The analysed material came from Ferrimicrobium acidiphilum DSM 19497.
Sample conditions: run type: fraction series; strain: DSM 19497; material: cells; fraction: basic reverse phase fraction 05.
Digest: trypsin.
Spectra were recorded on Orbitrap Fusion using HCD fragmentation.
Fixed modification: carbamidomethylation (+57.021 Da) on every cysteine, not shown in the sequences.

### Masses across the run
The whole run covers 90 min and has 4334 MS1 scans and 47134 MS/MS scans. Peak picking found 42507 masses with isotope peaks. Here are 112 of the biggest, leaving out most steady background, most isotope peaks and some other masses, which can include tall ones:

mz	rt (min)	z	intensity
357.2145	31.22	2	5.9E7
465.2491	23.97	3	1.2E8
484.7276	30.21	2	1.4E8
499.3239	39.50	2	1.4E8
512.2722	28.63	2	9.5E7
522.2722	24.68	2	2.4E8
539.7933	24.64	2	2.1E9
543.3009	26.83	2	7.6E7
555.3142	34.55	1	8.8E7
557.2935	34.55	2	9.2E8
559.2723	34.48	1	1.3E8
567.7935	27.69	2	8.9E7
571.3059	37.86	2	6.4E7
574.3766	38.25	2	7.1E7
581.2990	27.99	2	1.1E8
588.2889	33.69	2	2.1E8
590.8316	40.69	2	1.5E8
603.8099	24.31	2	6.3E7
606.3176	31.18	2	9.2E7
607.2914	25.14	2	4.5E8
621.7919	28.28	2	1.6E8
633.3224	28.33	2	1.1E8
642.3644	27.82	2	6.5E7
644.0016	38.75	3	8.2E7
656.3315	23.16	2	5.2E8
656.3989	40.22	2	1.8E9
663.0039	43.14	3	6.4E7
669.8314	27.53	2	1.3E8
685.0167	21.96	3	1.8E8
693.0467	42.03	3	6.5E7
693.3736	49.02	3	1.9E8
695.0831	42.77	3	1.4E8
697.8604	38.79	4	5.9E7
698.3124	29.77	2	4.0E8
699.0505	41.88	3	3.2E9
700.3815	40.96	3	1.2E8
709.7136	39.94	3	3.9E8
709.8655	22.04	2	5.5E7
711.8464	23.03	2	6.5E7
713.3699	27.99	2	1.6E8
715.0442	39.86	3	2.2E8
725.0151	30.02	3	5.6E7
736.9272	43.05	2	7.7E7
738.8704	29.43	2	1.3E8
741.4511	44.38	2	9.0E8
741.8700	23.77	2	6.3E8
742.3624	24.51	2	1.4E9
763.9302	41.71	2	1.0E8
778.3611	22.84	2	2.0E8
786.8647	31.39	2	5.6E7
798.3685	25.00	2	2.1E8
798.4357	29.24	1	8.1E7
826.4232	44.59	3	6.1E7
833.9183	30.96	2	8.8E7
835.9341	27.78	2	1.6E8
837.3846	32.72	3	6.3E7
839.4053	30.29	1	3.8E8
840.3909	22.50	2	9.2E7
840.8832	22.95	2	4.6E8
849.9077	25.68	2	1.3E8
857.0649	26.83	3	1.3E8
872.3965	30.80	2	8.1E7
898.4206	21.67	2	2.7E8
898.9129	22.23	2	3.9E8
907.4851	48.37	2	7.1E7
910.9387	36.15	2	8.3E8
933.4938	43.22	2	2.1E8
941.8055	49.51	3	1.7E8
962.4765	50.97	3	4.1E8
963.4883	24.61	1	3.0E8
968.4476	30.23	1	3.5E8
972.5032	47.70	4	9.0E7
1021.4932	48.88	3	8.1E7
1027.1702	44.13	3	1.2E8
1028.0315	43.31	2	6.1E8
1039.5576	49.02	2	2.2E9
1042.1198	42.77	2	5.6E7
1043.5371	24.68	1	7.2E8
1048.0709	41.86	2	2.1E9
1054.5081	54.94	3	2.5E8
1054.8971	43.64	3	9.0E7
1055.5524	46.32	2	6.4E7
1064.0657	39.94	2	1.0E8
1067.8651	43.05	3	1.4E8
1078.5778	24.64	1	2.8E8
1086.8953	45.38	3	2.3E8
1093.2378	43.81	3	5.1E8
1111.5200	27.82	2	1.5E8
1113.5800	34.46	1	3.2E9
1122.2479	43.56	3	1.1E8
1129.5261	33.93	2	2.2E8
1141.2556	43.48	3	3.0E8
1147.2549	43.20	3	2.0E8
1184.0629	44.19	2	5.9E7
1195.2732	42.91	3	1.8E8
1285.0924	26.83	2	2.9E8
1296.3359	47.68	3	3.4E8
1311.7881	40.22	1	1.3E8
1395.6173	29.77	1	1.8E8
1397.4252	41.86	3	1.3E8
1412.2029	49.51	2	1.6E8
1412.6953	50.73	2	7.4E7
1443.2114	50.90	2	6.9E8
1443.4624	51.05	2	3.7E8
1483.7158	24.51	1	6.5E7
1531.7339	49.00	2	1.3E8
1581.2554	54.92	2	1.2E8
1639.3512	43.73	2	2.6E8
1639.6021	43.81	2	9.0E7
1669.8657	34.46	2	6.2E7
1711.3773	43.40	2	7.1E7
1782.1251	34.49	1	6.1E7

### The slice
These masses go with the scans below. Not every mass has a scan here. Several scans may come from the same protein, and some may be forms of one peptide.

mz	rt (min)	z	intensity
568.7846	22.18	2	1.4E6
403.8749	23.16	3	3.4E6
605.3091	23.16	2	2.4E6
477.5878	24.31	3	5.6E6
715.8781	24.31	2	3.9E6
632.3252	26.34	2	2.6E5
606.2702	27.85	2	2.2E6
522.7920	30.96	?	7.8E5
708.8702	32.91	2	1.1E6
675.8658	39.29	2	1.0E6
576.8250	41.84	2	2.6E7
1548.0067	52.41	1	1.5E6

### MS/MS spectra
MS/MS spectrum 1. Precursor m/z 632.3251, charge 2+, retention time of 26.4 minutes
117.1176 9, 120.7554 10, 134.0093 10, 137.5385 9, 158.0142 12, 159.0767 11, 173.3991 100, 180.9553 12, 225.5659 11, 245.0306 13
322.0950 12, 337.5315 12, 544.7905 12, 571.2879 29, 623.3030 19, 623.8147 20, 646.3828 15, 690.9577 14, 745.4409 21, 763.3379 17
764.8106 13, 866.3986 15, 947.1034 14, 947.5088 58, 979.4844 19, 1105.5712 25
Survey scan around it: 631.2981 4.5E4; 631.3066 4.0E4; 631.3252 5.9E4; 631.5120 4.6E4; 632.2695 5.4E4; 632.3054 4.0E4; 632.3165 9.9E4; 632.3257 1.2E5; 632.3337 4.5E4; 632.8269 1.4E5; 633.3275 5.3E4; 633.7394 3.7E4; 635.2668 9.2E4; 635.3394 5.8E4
Putative IDs:
* SASASDVTVDALK 85%
From: acetate--CoA ligase (acsA1, A0A0D8FU52)
Peak assignments: 646.3828 [y6] | 745.4409 [y7] | 947.5088 [y9] | 1105.5712 [y11] | 159.0767 [b2] | 623.8147 [precursor-NH3 2+]

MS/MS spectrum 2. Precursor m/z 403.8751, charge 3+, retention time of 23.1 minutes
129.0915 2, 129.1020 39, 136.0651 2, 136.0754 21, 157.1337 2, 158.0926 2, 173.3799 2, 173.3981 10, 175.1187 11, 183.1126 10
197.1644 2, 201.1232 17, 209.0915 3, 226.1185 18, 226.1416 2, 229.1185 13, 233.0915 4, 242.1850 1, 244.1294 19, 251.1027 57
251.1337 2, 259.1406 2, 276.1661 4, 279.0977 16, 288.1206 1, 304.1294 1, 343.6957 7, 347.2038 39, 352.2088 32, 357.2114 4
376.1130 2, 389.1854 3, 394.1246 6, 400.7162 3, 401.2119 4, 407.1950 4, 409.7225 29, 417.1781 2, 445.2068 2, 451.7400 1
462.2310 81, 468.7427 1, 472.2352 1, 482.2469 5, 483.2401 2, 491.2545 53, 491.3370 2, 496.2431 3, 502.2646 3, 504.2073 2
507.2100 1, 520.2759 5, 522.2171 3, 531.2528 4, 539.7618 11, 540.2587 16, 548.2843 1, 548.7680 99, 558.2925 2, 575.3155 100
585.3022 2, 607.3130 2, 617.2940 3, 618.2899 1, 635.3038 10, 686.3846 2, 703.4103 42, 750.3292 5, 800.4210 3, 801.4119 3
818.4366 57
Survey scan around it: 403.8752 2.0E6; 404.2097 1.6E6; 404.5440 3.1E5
Putative IDs:
* IDYDKIDATR 99%
From: Large ribosomal subunit protein uL5 (rplE, A0A0D8FXN9)
Peak assignments: 175.1187 [y1] | 276.1661 [y2] | 347.2038 [y3] | 462.2310 [y4] | 575.3155 [y5] | 703.4103 [y6] | 352.2088 [y6 2+] | 818.4366 [y7] | 409.7225 [y7 2+] | 491.2545 [y8 2+] | 548.7680 [y9 2+] | 229.1185 [b2] | 507.2100 [b4] | 635.3038 [b5] | 158.0926 [y1-NH3] | 259.1406 [y2-NH3] | 445.2068 [y4-NH3] | 558.2925 [y5-NH3] | 686.3846 [y6-NH3] | 343.6957 [y6-NH3 2+] | 800.4210 [y7-H2O] | 801.4119 [y7-NH3] | 400.7162 [y7-H2O 2+] | 401.2119 [y7-NH3 2+] | 482.2469 [y8-H2O 2+] | 539.7618 [y9-H2O 2+] | 540.2587 [y9-NH3 2+] | 617.2940 [b5-H2O] | 201.1232 [a2] | 607.3130 [a5] | 242.1850 [int KI] | 244.1294 [int DK] | 251.1027 [int DY-CO] | 279.0977 [int DY] | 288.1206 [int DAT] | 357.2114 [int DKI] | 394.1246 [int DYD] | 407.1950 [int YDK] | 520.2759 [int YDKI] | 522.2171 [int DYDK] | 136.0754 [imm Y]

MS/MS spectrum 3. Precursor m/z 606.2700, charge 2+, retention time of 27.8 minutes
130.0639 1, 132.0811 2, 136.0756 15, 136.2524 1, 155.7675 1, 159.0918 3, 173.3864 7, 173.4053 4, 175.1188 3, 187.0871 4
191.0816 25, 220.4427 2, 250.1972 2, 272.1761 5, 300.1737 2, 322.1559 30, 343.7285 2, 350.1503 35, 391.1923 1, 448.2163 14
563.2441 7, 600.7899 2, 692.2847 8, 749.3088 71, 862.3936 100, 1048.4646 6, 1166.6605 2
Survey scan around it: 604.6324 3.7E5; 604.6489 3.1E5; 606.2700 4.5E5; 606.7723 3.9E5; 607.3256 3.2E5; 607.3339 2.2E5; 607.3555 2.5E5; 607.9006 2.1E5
Putative IDs:
* YWIGEDGSER 99%
From: acetate--CoA ligase (acsA1, A0A0D8FU52)
Peak assignments: 175.1188 [y1] | 391.1923 [y3] | 448.2163 [y4] | 563.2441 [y5] | 692.2847 [y6] | 749.3088 [y7] | 862.3936 [y8] | 1048.4646 [y9] | 350.1503 [b2] | 322.1559 [a2] | 272.1761 [int WI-CO] | 300.1737 [int WI] | 136.0756 [imm Y] | 159.0918 [imm W]

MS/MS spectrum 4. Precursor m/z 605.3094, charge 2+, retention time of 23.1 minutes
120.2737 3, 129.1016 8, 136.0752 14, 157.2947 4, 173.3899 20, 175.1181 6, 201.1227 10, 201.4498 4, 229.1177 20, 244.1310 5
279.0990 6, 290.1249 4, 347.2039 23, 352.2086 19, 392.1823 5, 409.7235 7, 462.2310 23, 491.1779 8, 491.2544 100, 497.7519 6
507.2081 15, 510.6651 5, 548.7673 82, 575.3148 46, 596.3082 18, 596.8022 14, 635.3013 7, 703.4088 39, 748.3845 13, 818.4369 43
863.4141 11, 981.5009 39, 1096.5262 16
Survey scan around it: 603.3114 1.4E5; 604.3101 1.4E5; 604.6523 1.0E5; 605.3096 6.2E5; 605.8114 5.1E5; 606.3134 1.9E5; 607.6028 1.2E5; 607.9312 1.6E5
The same neutral mass as scan 2, in a different charge state and at about the same time. Shared peaks include that scan's y4, y5, y6, y6 2+, y7, y7 2+, y8 2+ and y9 2+.
Putative IDs:
* IDYDKIDATR 99%
From: Large ribosomal subunit protein uL5 (rplE, A0A0D8FXN9)
Peak assignments: 175.1181 [y1] | 347.2039 [y3] | 462.2310 [y4] | 575.3148 [y5] | 703.4088 [y6] | 352.2086 [y6 2+] | 818.4369 [y7] | 409.7235 [y7 2+] | 981.5009 [y8] | 491.2544 [y8 2+] | 1096.5262 [y9] | 548.7673 [y9 2+] | 229.1177 [b2] | 392.1823 [b3] | 507.2081 [b4] | 635.3013 [b5] | 748.3845 [b6] | 863.4141 [b7] | 201.1227 [a2] | 596.3082 [precursor-H2O 2+] | 244.1310 [int DK] | 279.0990 [int DY] | 136.0752 [imm Y]

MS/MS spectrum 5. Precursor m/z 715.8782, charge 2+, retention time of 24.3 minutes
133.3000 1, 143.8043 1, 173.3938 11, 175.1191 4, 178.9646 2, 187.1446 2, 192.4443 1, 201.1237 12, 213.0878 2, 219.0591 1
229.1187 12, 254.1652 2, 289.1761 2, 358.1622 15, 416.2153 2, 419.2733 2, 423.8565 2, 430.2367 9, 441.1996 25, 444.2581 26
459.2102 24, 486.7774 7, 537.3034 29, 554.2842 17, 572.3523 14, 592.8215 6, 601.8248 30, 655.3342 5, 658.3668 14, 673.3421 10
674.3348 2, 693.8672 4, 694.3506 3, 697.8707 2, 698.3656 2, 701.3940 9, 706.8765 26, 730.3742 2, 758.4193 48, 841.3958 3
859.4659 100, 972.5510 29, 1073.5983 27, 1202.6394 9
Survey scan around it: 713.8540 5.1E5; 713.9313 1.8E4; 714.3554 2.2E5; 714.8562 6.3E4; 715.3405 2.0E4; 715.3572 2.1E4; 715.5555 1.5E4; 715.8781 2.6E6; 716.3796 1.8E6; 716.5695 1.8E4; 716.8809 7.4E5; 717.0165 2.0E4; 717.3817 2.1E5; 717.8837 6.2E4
Putative IDs:
* DLETITGQ(+0.98)KPATR 99%
From: Large ribosomal subunit protein uL5 (rplE, A0A0D8FXN9)
Peak assignments: 175.1191 [y1] | 444.2581 [y4] | 572.3523 [y5] | 701.3940 [y6] | 758.4193 [y7] | 859.4659 [y8] | 430.2367 [y8 2+] | 972.5510 [y9] | 486.7774 [y9 2+] | 1073.5983 [y10] | 537.3034 [y10 2+] | 1202.6394 [y11] | 601.8248 [y11 2+] | 658.3668 [y12 2+] | 229.1187 [b2] | 358.1622 [b3] | 459.2102 [b4] | 673.3421 [b6] | 592.8215 [y11-H2O 2+] | 441.1996 [b4-H2O] | 554.2842 [b5-H2O] | 655.3342 [b6-H2O] | 841.3958 [b8-H2O] | 201.1237 [a2] | 706.8765 [precursor-H2O 2+] | 416.2153 [int TGQ(+0.98)K]

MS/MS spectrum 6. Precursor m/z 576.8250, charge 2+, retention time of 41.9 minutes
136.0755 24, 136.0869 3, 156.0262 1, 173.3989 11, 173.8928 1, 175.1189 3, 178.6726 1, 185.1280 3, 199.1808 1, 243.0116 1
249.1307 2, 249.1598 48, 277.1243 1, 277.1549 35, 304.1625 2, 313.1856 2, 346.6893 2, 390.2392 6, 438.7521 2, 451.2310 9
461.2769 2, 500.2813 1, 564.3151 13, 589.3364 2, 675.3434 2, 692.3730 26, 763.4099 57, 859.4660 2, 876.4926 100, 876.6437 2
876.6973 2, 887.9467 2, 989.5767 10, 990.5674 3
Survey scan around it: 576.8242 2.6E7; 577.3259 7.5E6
Putative IDs:
* YLLAQLFER 99%
From: Uncharacterized protein (FEAC_02160, A0A0D8FY12)
Peak assignments: 175.1189 [y1] | 304.1625 [y2] | 451.2310 [y3] | 564.3151 [y4] | 692.3730 [y5] | 346.6893 [y5 2+] | 763.4099 [y6] | 876.4926 [y7] | 438.7521 [y7 2+] | 989.5767 [y8] | 277.1549 [b2] | 390.2392 [b3] | 461.2769 [b4] | 589.3364 [b5] | 675.3434 [y5-NH3] | 859.4660 [y7-NH3] | 249.1598 [a2] | 185.1280 [int LA] | 313.1856 [int LAQ] | 136.0755 [imm Y]

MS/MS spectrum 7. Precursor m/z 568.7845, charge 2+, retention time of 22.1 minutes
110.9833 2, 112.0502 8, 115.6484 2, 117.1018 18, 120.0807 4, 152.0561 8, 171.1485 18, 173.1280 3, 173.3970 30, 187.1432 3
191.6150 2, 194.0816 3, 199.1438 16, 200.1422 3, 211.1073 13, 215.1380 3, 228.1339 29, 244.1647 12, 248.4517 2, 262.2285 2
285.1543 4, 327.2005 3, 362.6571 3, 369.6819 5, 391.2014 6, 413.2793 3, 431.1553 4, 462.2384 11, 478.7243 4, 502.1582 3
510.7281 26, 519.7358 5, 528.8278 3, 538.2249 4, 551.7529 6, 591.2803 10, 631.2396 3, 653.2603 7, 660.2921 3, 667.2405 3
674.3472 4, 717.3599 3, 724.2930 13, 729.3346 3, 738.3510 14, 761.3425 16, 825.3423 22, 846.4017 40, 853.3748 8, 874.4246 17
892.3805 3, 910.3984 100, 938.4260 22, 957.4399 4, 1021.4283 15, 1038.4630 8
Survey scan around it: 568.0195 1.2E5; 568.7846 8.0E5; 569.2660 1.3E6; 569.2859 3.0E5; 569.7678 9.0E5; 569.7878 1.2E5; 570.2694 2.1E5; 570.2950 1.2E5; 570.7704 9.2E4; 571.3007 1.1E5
Putative IDs:
* VVITADESM(+15.99)R 99%
From: acetate--CoA ligase (acsA1, A0A0D8FU52)
Peak assignments: 538.2249 [y4] | 653.2603 [y5] | 724.2930 [y6] | 362.6571 [y6 2+] | 825.3423 [y7] | 938.4260 [y8] | 199.1438 [b2] | 413.2793 [b4] | 660.2921 [y6-CH4SO] | 761.3425 [y7-CH4SO] | 874.4246 [y8-CH4SO] | 510.7281 [y9-NH3 2+] | 171.1485 [a2]
Likely interfering peptide: VQGDFEAM(+15.99)PK, 2+, precursor 569.27. Ions: 228.1339 [b2] | 244.1647 [y2] | 285.1543 [b3] | 391.2014 [y3] | 462.2384 [y4] | 591.2803 [y5] | 738.3510 [y6] | 853.3748 [y7] | 910.3984 [y8] | 1038.4630 [y9]

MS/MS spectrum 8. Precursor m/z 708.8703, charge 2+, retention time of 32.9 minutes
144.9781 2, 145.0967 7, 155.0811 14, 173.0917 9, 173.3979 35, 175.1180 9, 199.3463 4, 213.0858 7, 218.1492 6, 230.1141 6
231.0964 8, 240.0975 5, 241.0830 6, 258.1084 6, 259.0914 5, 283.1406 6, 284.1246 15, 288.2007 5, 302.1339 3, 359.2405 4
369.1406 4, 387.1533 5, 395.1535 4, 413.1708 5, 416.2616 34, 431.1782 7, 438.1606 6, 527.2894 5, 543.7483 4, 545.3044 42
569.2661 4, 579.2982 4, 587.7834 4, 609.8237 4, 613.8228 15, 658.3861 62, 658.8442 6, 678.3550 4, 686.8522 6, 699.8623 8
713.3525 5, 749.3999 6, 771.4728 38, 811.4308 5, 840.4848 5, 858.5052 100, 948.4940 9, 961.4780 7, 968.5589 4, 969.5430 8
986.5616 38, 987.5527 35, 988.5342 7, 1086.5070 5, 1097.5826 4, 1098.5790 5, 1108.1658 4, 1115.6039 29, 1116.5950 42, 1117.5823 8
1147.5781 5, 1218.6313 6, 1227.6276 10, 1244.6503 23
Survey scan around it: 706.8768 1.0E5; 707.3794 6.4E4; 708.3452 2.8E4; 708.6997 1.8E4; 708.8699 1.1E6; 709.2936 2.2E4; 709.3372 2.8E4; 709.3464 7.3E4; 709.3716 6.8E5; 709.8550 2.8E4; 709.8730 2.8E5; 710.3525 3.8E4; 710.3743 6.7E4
Putative IDs:
* ATQ(+0.98)Q(+0.98)QSLLEGAIR 98%
From: Large ribosomal subunit protein uL5 (rplE, A0A0D8FXN9)
Peak assignments: 175.1180 [y1] | 288.2007 [y2] | 359.2405 [y3] | 416.2616 [y4] | 545.3044 [y5] | 658.3861 [y6] | 771.4728 [y7] | 858.5052 [y8] | 986.5616 [y9] | 1115.6039 [y10] | 1244.6503 [y11] | 173.0917 [b2] | 302.1339 [b3] | 431.1782 [b4] | 527.2894 [y5-H2O] | 840.4848 [y8-H2O] | 968.5589 [y9-H2O] | 969.5430 [y9-NH3] | 1097.5826 [y10-H2O] | 1098.5790 [y10-NH3] | 1227.6276 [y11-NH3] | 613.8228 [y11-H2O 2+] | 155.0811 [b2-H2O] | 284.1246 [b3-H2O] | 413.1708 [b4-H2O] | 145.0967 [a2] | 699.8623 [precursor-H2O 2+] | 213.0858 [int TQ(+0.98)-H2O] | 230.1141 [int Q(+0.98)Q-CO] | 231.0964 [int TQ(+0.98)] | 258.1084 [int Q(+0.98)Q] | 259.0914 [int Q(+0.98)Q(+0.98)] | 387.1533 [int Q(+0.98)Q(+0.98)Q]

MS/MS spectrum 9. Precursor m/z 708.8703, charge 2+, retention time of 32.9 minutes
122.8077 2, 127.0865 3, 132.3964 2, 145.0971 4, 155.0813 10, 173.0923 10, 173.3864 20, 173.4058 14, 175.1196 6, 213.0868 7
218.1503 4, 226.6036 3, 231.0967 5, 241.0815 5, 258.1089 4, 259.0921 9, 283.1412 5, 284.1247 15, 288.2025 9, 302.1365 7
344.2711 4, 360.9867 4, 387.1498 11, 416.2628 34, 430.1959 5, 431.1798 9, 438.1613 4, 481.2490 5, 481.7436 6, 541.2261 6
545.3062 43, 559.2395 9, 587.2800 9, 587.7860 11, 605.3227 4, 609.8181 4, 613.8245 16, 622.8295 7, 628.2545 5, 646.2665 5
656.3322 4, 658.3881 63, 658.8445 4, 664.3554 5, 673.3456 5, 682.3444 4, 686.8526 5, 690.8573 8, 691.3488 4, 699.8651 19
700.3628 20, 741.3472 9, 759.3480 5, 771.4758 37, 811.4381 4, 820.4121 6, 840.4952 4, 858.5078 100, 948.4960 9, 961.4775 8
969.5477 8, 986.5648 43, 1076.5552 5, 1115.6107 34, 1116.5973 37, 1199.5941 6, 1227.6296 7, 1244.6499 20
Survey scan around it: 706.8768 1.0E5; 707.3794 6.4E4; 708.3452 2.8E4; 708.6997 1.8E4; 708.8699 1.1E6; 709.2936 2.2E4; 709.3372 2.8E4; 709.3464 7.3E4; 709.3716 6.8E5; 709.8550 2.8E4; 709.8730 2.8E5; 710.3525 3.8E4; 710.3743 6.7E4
Same precursor as scan 8 and at about the same time. Recurring here: that scan's y4, y5, y6, y7, y8, y9, y10 and y11.
Putative IDs:
* ATQ(+0.98)Q(+0.98)QSLLEGAIR 99%
From: Large ribosomal subunit protein uL5 (rplE, A0A0D8FXN9)
Peak assignments: 175.1196 [y1] | 288.2025 [y2] | 416.2628 [y4] | 545.3062 [y5] | 658.3881 [y6] | 771.4758 [y7] | 858.5078 [y8] | 986.5648 [y9] | 1115.6107 [y10] | 1244.6499 [y11] | 622.8295 [y11 2+] | 673.3456 [y12 2+] | 173.0923 [b2] | 302.1365 [b3] | 431.1798 [b4] | 559.2395 [b5] | 646.2665 [b6] | 759.3480 [b7] | 840.4952 [y8-H2O] | 969.5477 [y9-NH3] | 1227.6296 [y11-NH3] | 613.8245 [y11-H2O 2+] | 664.3554 [y12-H2O 2+] | 155.0813 [b2-H2O] | 284.1247 [b3-H2O] | 541.2261 [b5-H2O] | 628.2545 [b6-H2O] | 741.3472 [b7-H2O] | 145.0971 [a2] | 699.8651 [precursor-H2O 2+] | 700.3628 [precursor-NH3 2+] | 213.0868 [int TQ(+0.98)-H2O] | 231.0967 [int TQ(+0.98)] | 258.1089 [int Q(+0.98)Q] | 259.0921 [int Q(+0.98)Q(+0.98)] | 387.1498 [int Q(+0.98)Q(+0.98)Q]

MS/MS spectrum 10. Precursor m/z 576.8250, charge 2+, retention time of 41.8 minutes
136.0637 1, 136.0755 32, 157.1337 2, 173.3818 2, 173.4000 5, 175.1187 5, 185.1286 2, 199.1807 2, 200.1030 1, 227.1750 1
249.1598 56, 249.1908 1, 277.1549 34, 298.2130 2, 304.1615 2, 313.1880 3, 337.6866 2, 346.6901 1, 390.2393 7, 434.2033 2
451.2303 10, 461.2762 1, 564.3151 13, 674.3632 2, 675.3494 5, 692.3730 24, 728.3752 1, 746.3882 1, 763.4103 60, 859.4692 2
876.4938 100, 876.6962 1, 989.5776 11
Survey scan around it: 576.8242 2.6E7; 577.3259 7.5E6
The same precursor as scan 6 and at about the same time. Shared peaks include scan 6's y2, y3, y4, y5, y5 2+, y6, y7 and y8.
Putative IDs:
* YLLAQLFER 99%
From: Uncharacterized protein (FEAC_02160, A0A0D8FY12)
Peak assignments: 175.1187 [y1] | 304.1615 [y2] | 451.2303 [y3] | 564.3151 [y4] | 692.3730 [y5] | 346.6901 [y5 2+] | 763.4103 [y6] | 876.4938 [y7] | 989.5776 [y8] | 277.1549 [b2] | 390.2393 [b3] | 461.2762 [b4] | 434.2033 [y3-NH3] | 674.3632 [y5-H2O] | 675.3494 [y5-NH3] | 337.6866 [y5-H2O 2+] | 746.3882 [y6-NH3] | 859.4692 [y7-NH3] | 249.1598 [a2] | 157.1337 [int LA-CO] | 185.1286 [int LA] | 199.1807 [int LL-CO] | 200.1030 [int AQ] | 227.1750 [int LL] | 298.2130 [int LLA] | 313.1880 [int LAQ] | 136.0755 [imm Y]

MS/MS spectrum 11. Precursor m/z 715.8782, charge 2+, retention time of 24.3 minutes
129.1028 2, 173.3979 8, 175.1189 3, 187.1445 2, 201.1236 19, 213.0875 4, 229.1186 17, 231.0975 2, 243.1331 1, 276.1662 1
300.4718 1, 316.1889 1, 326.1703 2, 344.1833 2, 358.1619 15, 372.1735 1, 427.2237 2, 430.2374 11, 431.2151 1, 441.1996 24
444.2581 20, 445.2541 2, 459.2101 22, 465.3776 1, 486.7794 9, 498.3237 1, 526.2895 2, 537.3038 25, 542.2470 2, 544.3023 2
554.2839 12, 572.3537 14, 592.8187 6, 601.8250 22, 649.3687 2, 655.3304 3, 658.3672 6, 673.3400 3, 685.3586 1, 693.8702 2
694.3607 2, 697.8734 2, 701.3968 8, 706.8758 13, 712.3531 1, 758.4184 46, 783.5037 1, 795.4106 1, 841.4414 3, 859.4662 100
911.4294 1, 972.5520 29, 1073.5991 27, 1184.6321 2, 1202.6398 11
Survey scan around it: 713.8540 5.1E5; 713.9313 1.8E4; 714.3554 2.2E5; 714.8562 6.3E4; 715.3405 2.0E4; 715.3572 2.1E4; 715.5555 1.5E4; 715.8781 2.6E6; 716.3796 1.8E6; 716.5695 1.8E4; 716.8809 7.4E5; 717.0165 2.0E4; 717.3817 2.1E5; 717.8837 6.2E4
Same precursor as scan 5 and at about the same time. Shared peaks include that scan's y8 2+, y9, y9 2+, y10, y10 2+, y11, y11 2+ and y12 2+.
Putative IDs:
* DLETITGQ(+0.98)KPATR 99%
From: Large ribosomal subunit protein uL5 (rplE, A0A0D8FXN9)
Peak assignments: 175.1189 [y1] | 276.1662 [y2] | 444.2581 [y4] | 572.3537 [y5] | 701.3968 [y6] | 758.4184 [y7] | 859.4662 [y8] | 430.2374 [y8 2+] | 972.5520 [y9] | 486.7794 [y9 2+] | 1073.5991 [y10] | 537.3038 [y10 2+] | 1202.6398 [y11] | 601.8250 [y11 2+] | 658.3672 [y12 2+] | 229.1186 [b2] | 358.1619 [b3] | 459.2101 [b4] | 673.3400 [b6] | 1184.6321 [y11-H2O] | 592.8187 [y11-H2O 2+] | 441.1996 [b4-H2O] | 554.2839 [b5-H2O] | 655.3304 [b6-H2O] | 712.3531 [b7-H2O] | 201.1236 [a2] | 431.2151 [a4] | 706.8758 [precursor-H2O 2+] | 213.0875 [int ET-H2O] | 231.0975 [int ET] | 243.1331 [int LE] | 316.1889 [int TIT] | 326.1703 [int LET-H2O] | 344.1833 [int LET]

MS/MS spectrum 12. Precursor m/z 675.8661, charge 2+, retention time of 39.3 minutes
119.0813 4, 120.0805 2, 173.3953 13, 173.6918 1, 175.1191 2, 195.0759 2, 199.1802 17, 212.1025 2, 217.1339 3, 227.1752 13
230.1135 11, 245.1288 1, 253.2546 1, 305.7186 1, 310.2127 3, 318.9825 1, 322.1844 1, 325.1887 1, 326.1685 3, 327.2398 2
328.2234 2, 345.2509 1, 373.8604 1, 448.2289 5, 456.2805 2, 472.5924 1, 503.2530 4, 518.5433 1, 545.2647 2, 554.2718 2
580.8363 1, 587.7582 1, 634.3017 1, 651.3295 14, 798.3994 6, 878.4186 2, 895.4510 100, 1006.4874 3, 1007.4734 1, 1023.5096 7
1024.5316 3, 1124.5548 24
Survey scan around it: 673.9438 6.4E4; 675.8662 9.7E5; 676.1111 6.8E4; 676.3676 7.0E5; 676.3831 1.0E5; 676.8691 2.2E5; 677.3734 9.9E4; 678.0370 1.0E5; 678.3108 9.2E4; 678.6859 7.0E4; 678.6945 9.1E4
Putative IDs:
* LITQPFPTMFR 99%
From: acetate--CoA ligase (acsA1, A0A0D8FU52)
Peak assignments: 175.1191 [y1] | 322.1844 [y2] | 554.2718 [y4] | 651.3295 [y5] | 326.1685 [y5 2+] | 798.3994 [y6] | 895.4510 [y7] | 448.2289 [y7 2+] | 1023.5096 [y8] | 1124.5548 [y9] | 227.1752 [b2] | 328.2234 [b3] | 456.2805 [b4] | 634.3017 [y5-NH3] | 878.4186 [y7-NH3] | 1006.4874 [y8-NH3] | 503.2530 [y8-H2O 2+] | 310.2127 [b3-H2O] | 199.1802 [a2] | 212.1025 [int TQ-H2O] | 217.1339 [int PF-CO] | 230.1135 [int TQ] | 245.1288 [int PF] | 120.0805 [imm F]

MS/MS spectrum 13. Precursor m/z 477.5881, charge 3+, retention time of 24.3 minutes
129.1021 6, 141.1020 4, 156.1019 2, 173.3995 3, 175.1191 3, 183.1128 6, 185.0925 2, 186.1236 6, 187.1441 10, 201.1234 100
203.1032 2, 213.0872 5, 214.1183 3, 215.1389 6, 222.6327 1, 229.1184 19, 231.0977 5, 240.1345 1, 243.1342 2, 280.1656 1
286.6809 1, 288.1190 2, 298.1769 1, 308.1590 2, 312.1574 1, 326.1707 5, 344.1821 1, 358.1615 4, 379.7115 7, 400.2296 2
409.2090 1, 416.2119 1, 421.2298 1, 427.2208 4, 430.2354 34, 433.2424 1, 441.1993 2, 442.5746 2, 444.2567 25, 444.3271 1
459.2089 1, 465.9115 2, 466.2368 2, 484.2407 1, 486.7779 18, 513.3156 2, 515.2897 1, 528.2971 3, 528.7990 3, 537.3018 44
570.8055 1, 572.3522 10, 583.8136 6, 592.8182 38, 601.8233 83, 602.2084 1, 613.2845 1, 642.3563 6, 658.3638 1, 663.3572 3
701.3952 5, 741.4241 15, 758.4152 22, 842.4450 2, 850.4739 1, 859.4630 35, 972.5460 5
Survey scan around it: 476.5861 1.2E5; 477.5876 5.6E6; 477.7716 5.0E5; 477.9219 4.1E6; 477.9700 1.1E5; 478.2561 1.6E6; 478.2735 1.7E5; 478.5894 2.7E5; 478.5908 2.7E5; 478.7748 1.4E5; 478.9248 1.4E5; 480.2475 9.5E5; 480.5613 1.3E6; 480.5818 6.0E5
The same neutral mass as scan 5, in a different charge state and at about the same time. Recurring here: scan 5's y7, y8, y8 2+, y9, y9 2+, y10 2+, y11 2+ and y12 2+.
Putative IDs:
* DLETITGQ(+0.98)KPATR 99%
From: Large ribosomal subunit protein uL5 (rplE, A0A0D8FXN9)
Peak assignments: 175.1191 [y1] | 444.2567 [y4] | 222.6327 [y4 2+] | 572.3522 [y5] | 286.6809 [y5 2+] | 701.3952 [y6] | 758.4152 [y7] | 379.7115 [y7 2+] | 859.4630 [y8] | 430.2354 [y8 2+] | 972.5460 [y9] | 486.7779 [y9 2+] | 537.3018 [y10 2+] | 601.8233 [y11 2+] | 658.3638 [y12 2+] | 229.1184 [b2] | 358.1615 [b3] | 459.2089 [b4] | 214.1183 [y4-NH3 2+] | 842.4450 [y8-NH3] | 421.2298 [y8-H2O 2+] | 528.2971 [y10-H2O 2+] | 592.8182 [y11-H2O 2+] | 441.1993 [b4-H2O] | 201.1234 [a2] | 187.1441 [int TI-CO] | 203.1032 [int ET-CO] | 213.0872 [int ET-H2O] | 215.1389 [int TI] | 231.0977 [int ET] | 243.1342 [int LE] | 288.1190 [int TGQ(+0.98)] | 326.1707 [int LET-H2O] | 344.1821 [int LET] | 416.2119 [int TGQ(+0.98)K] | 528.7990 [y10-H2O 2+ isotope]

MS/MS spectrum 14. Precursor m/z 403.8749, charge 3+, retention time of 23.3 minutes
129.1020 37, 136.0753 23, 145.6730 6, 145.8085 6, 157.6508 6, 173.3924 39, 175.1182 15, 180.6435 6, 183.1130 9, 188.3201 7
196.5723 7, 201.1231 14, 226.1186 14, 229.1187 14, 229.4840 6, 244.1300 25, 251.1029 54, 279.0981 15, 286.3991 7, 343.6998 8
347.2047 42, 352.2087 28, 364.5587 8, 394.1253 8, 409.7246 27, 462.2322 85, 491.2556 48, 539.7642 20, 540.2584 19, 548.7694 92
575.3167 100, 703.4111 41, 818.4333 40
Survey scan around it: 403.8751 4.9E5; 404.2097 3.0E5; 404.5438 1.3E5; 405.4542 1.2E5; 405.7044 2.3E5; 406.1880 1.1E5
The same precursor as scan 2 and at about the same time. The peaks in common include scan 2's y4, y5, y6, y6 2+, y7, y7 2+, y8 2+ and y9 2+.
Putative IDs:
* IDYDKIDATR 99%
From: Large ribosomal subunit protein uL5 (rplE, A0A0D8FXN9)
Peak assignments: 175.1182 [y1] | 347.2047 [y3] | 462.2322 [y4] | 575.3167 [y5] | 703.4111 [y6] | 352.2087 [y6 2+] | 818.4333 [y7] | 409.7246 [y7 2+] | 491.2556 [y8 2+] | 548.7694 [y9 2+] | 229.1187 [b2] | 343.6998 [y6-NH3 2+] | 539.7642 [y9-H2O 2+] | 540.2584 [y9-NH3 2+] | 201.1231 [a2] | 244.1300 [int DK] | 251.1029 [int DY-CO] | 279.0981 [int DY] | 394.1253 [int DYD] | 136.0753 [imm Y]

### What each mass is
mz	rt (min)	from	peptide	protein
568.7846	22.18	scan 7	VVITADESM(+15.99)R	acsA1
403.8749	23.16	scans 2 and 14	IDYDKIDATR	rplE
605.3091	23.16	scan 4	IDYDKIDATR	rplE
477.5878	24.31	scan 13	DLETITGQ(+0.98)KPATR	rplE
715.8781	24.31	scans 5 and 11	DLETITGQ(+0.98)KPATR	rplE
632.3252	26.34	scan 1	SASASDVTVDALK	acsA1
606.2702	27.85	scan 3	YWIGEDGSER	acsA1
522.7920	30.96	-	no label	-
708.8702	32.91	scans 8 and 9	ATQ(+0.98)Q(+0.98)QSLLEGAIR	rplE
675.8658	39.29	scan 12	LITQPFPTMFR	acsA1
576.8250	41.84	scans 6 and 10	YLLAQLFER	Uncharacterized protein (A0A0D8FY12)
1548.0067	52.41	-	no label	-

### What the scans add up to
- Scans 1, 3, 7 and 12: 4 peptides of acetate--CoA ligase (acsA1, A0A0D8FU52). These scans cover residues 110-119, 195-204, 476-486 and 578-590 of its 655 residues.
- Scans 2, 4, 5, 8, 9, 11, 13 and 14: 3 peptides of Large ribosomal subunit protein uL5 (rplE, A0A0D8FXN9). These scans cover residues 50-75 and 148-157 of its 189 residues.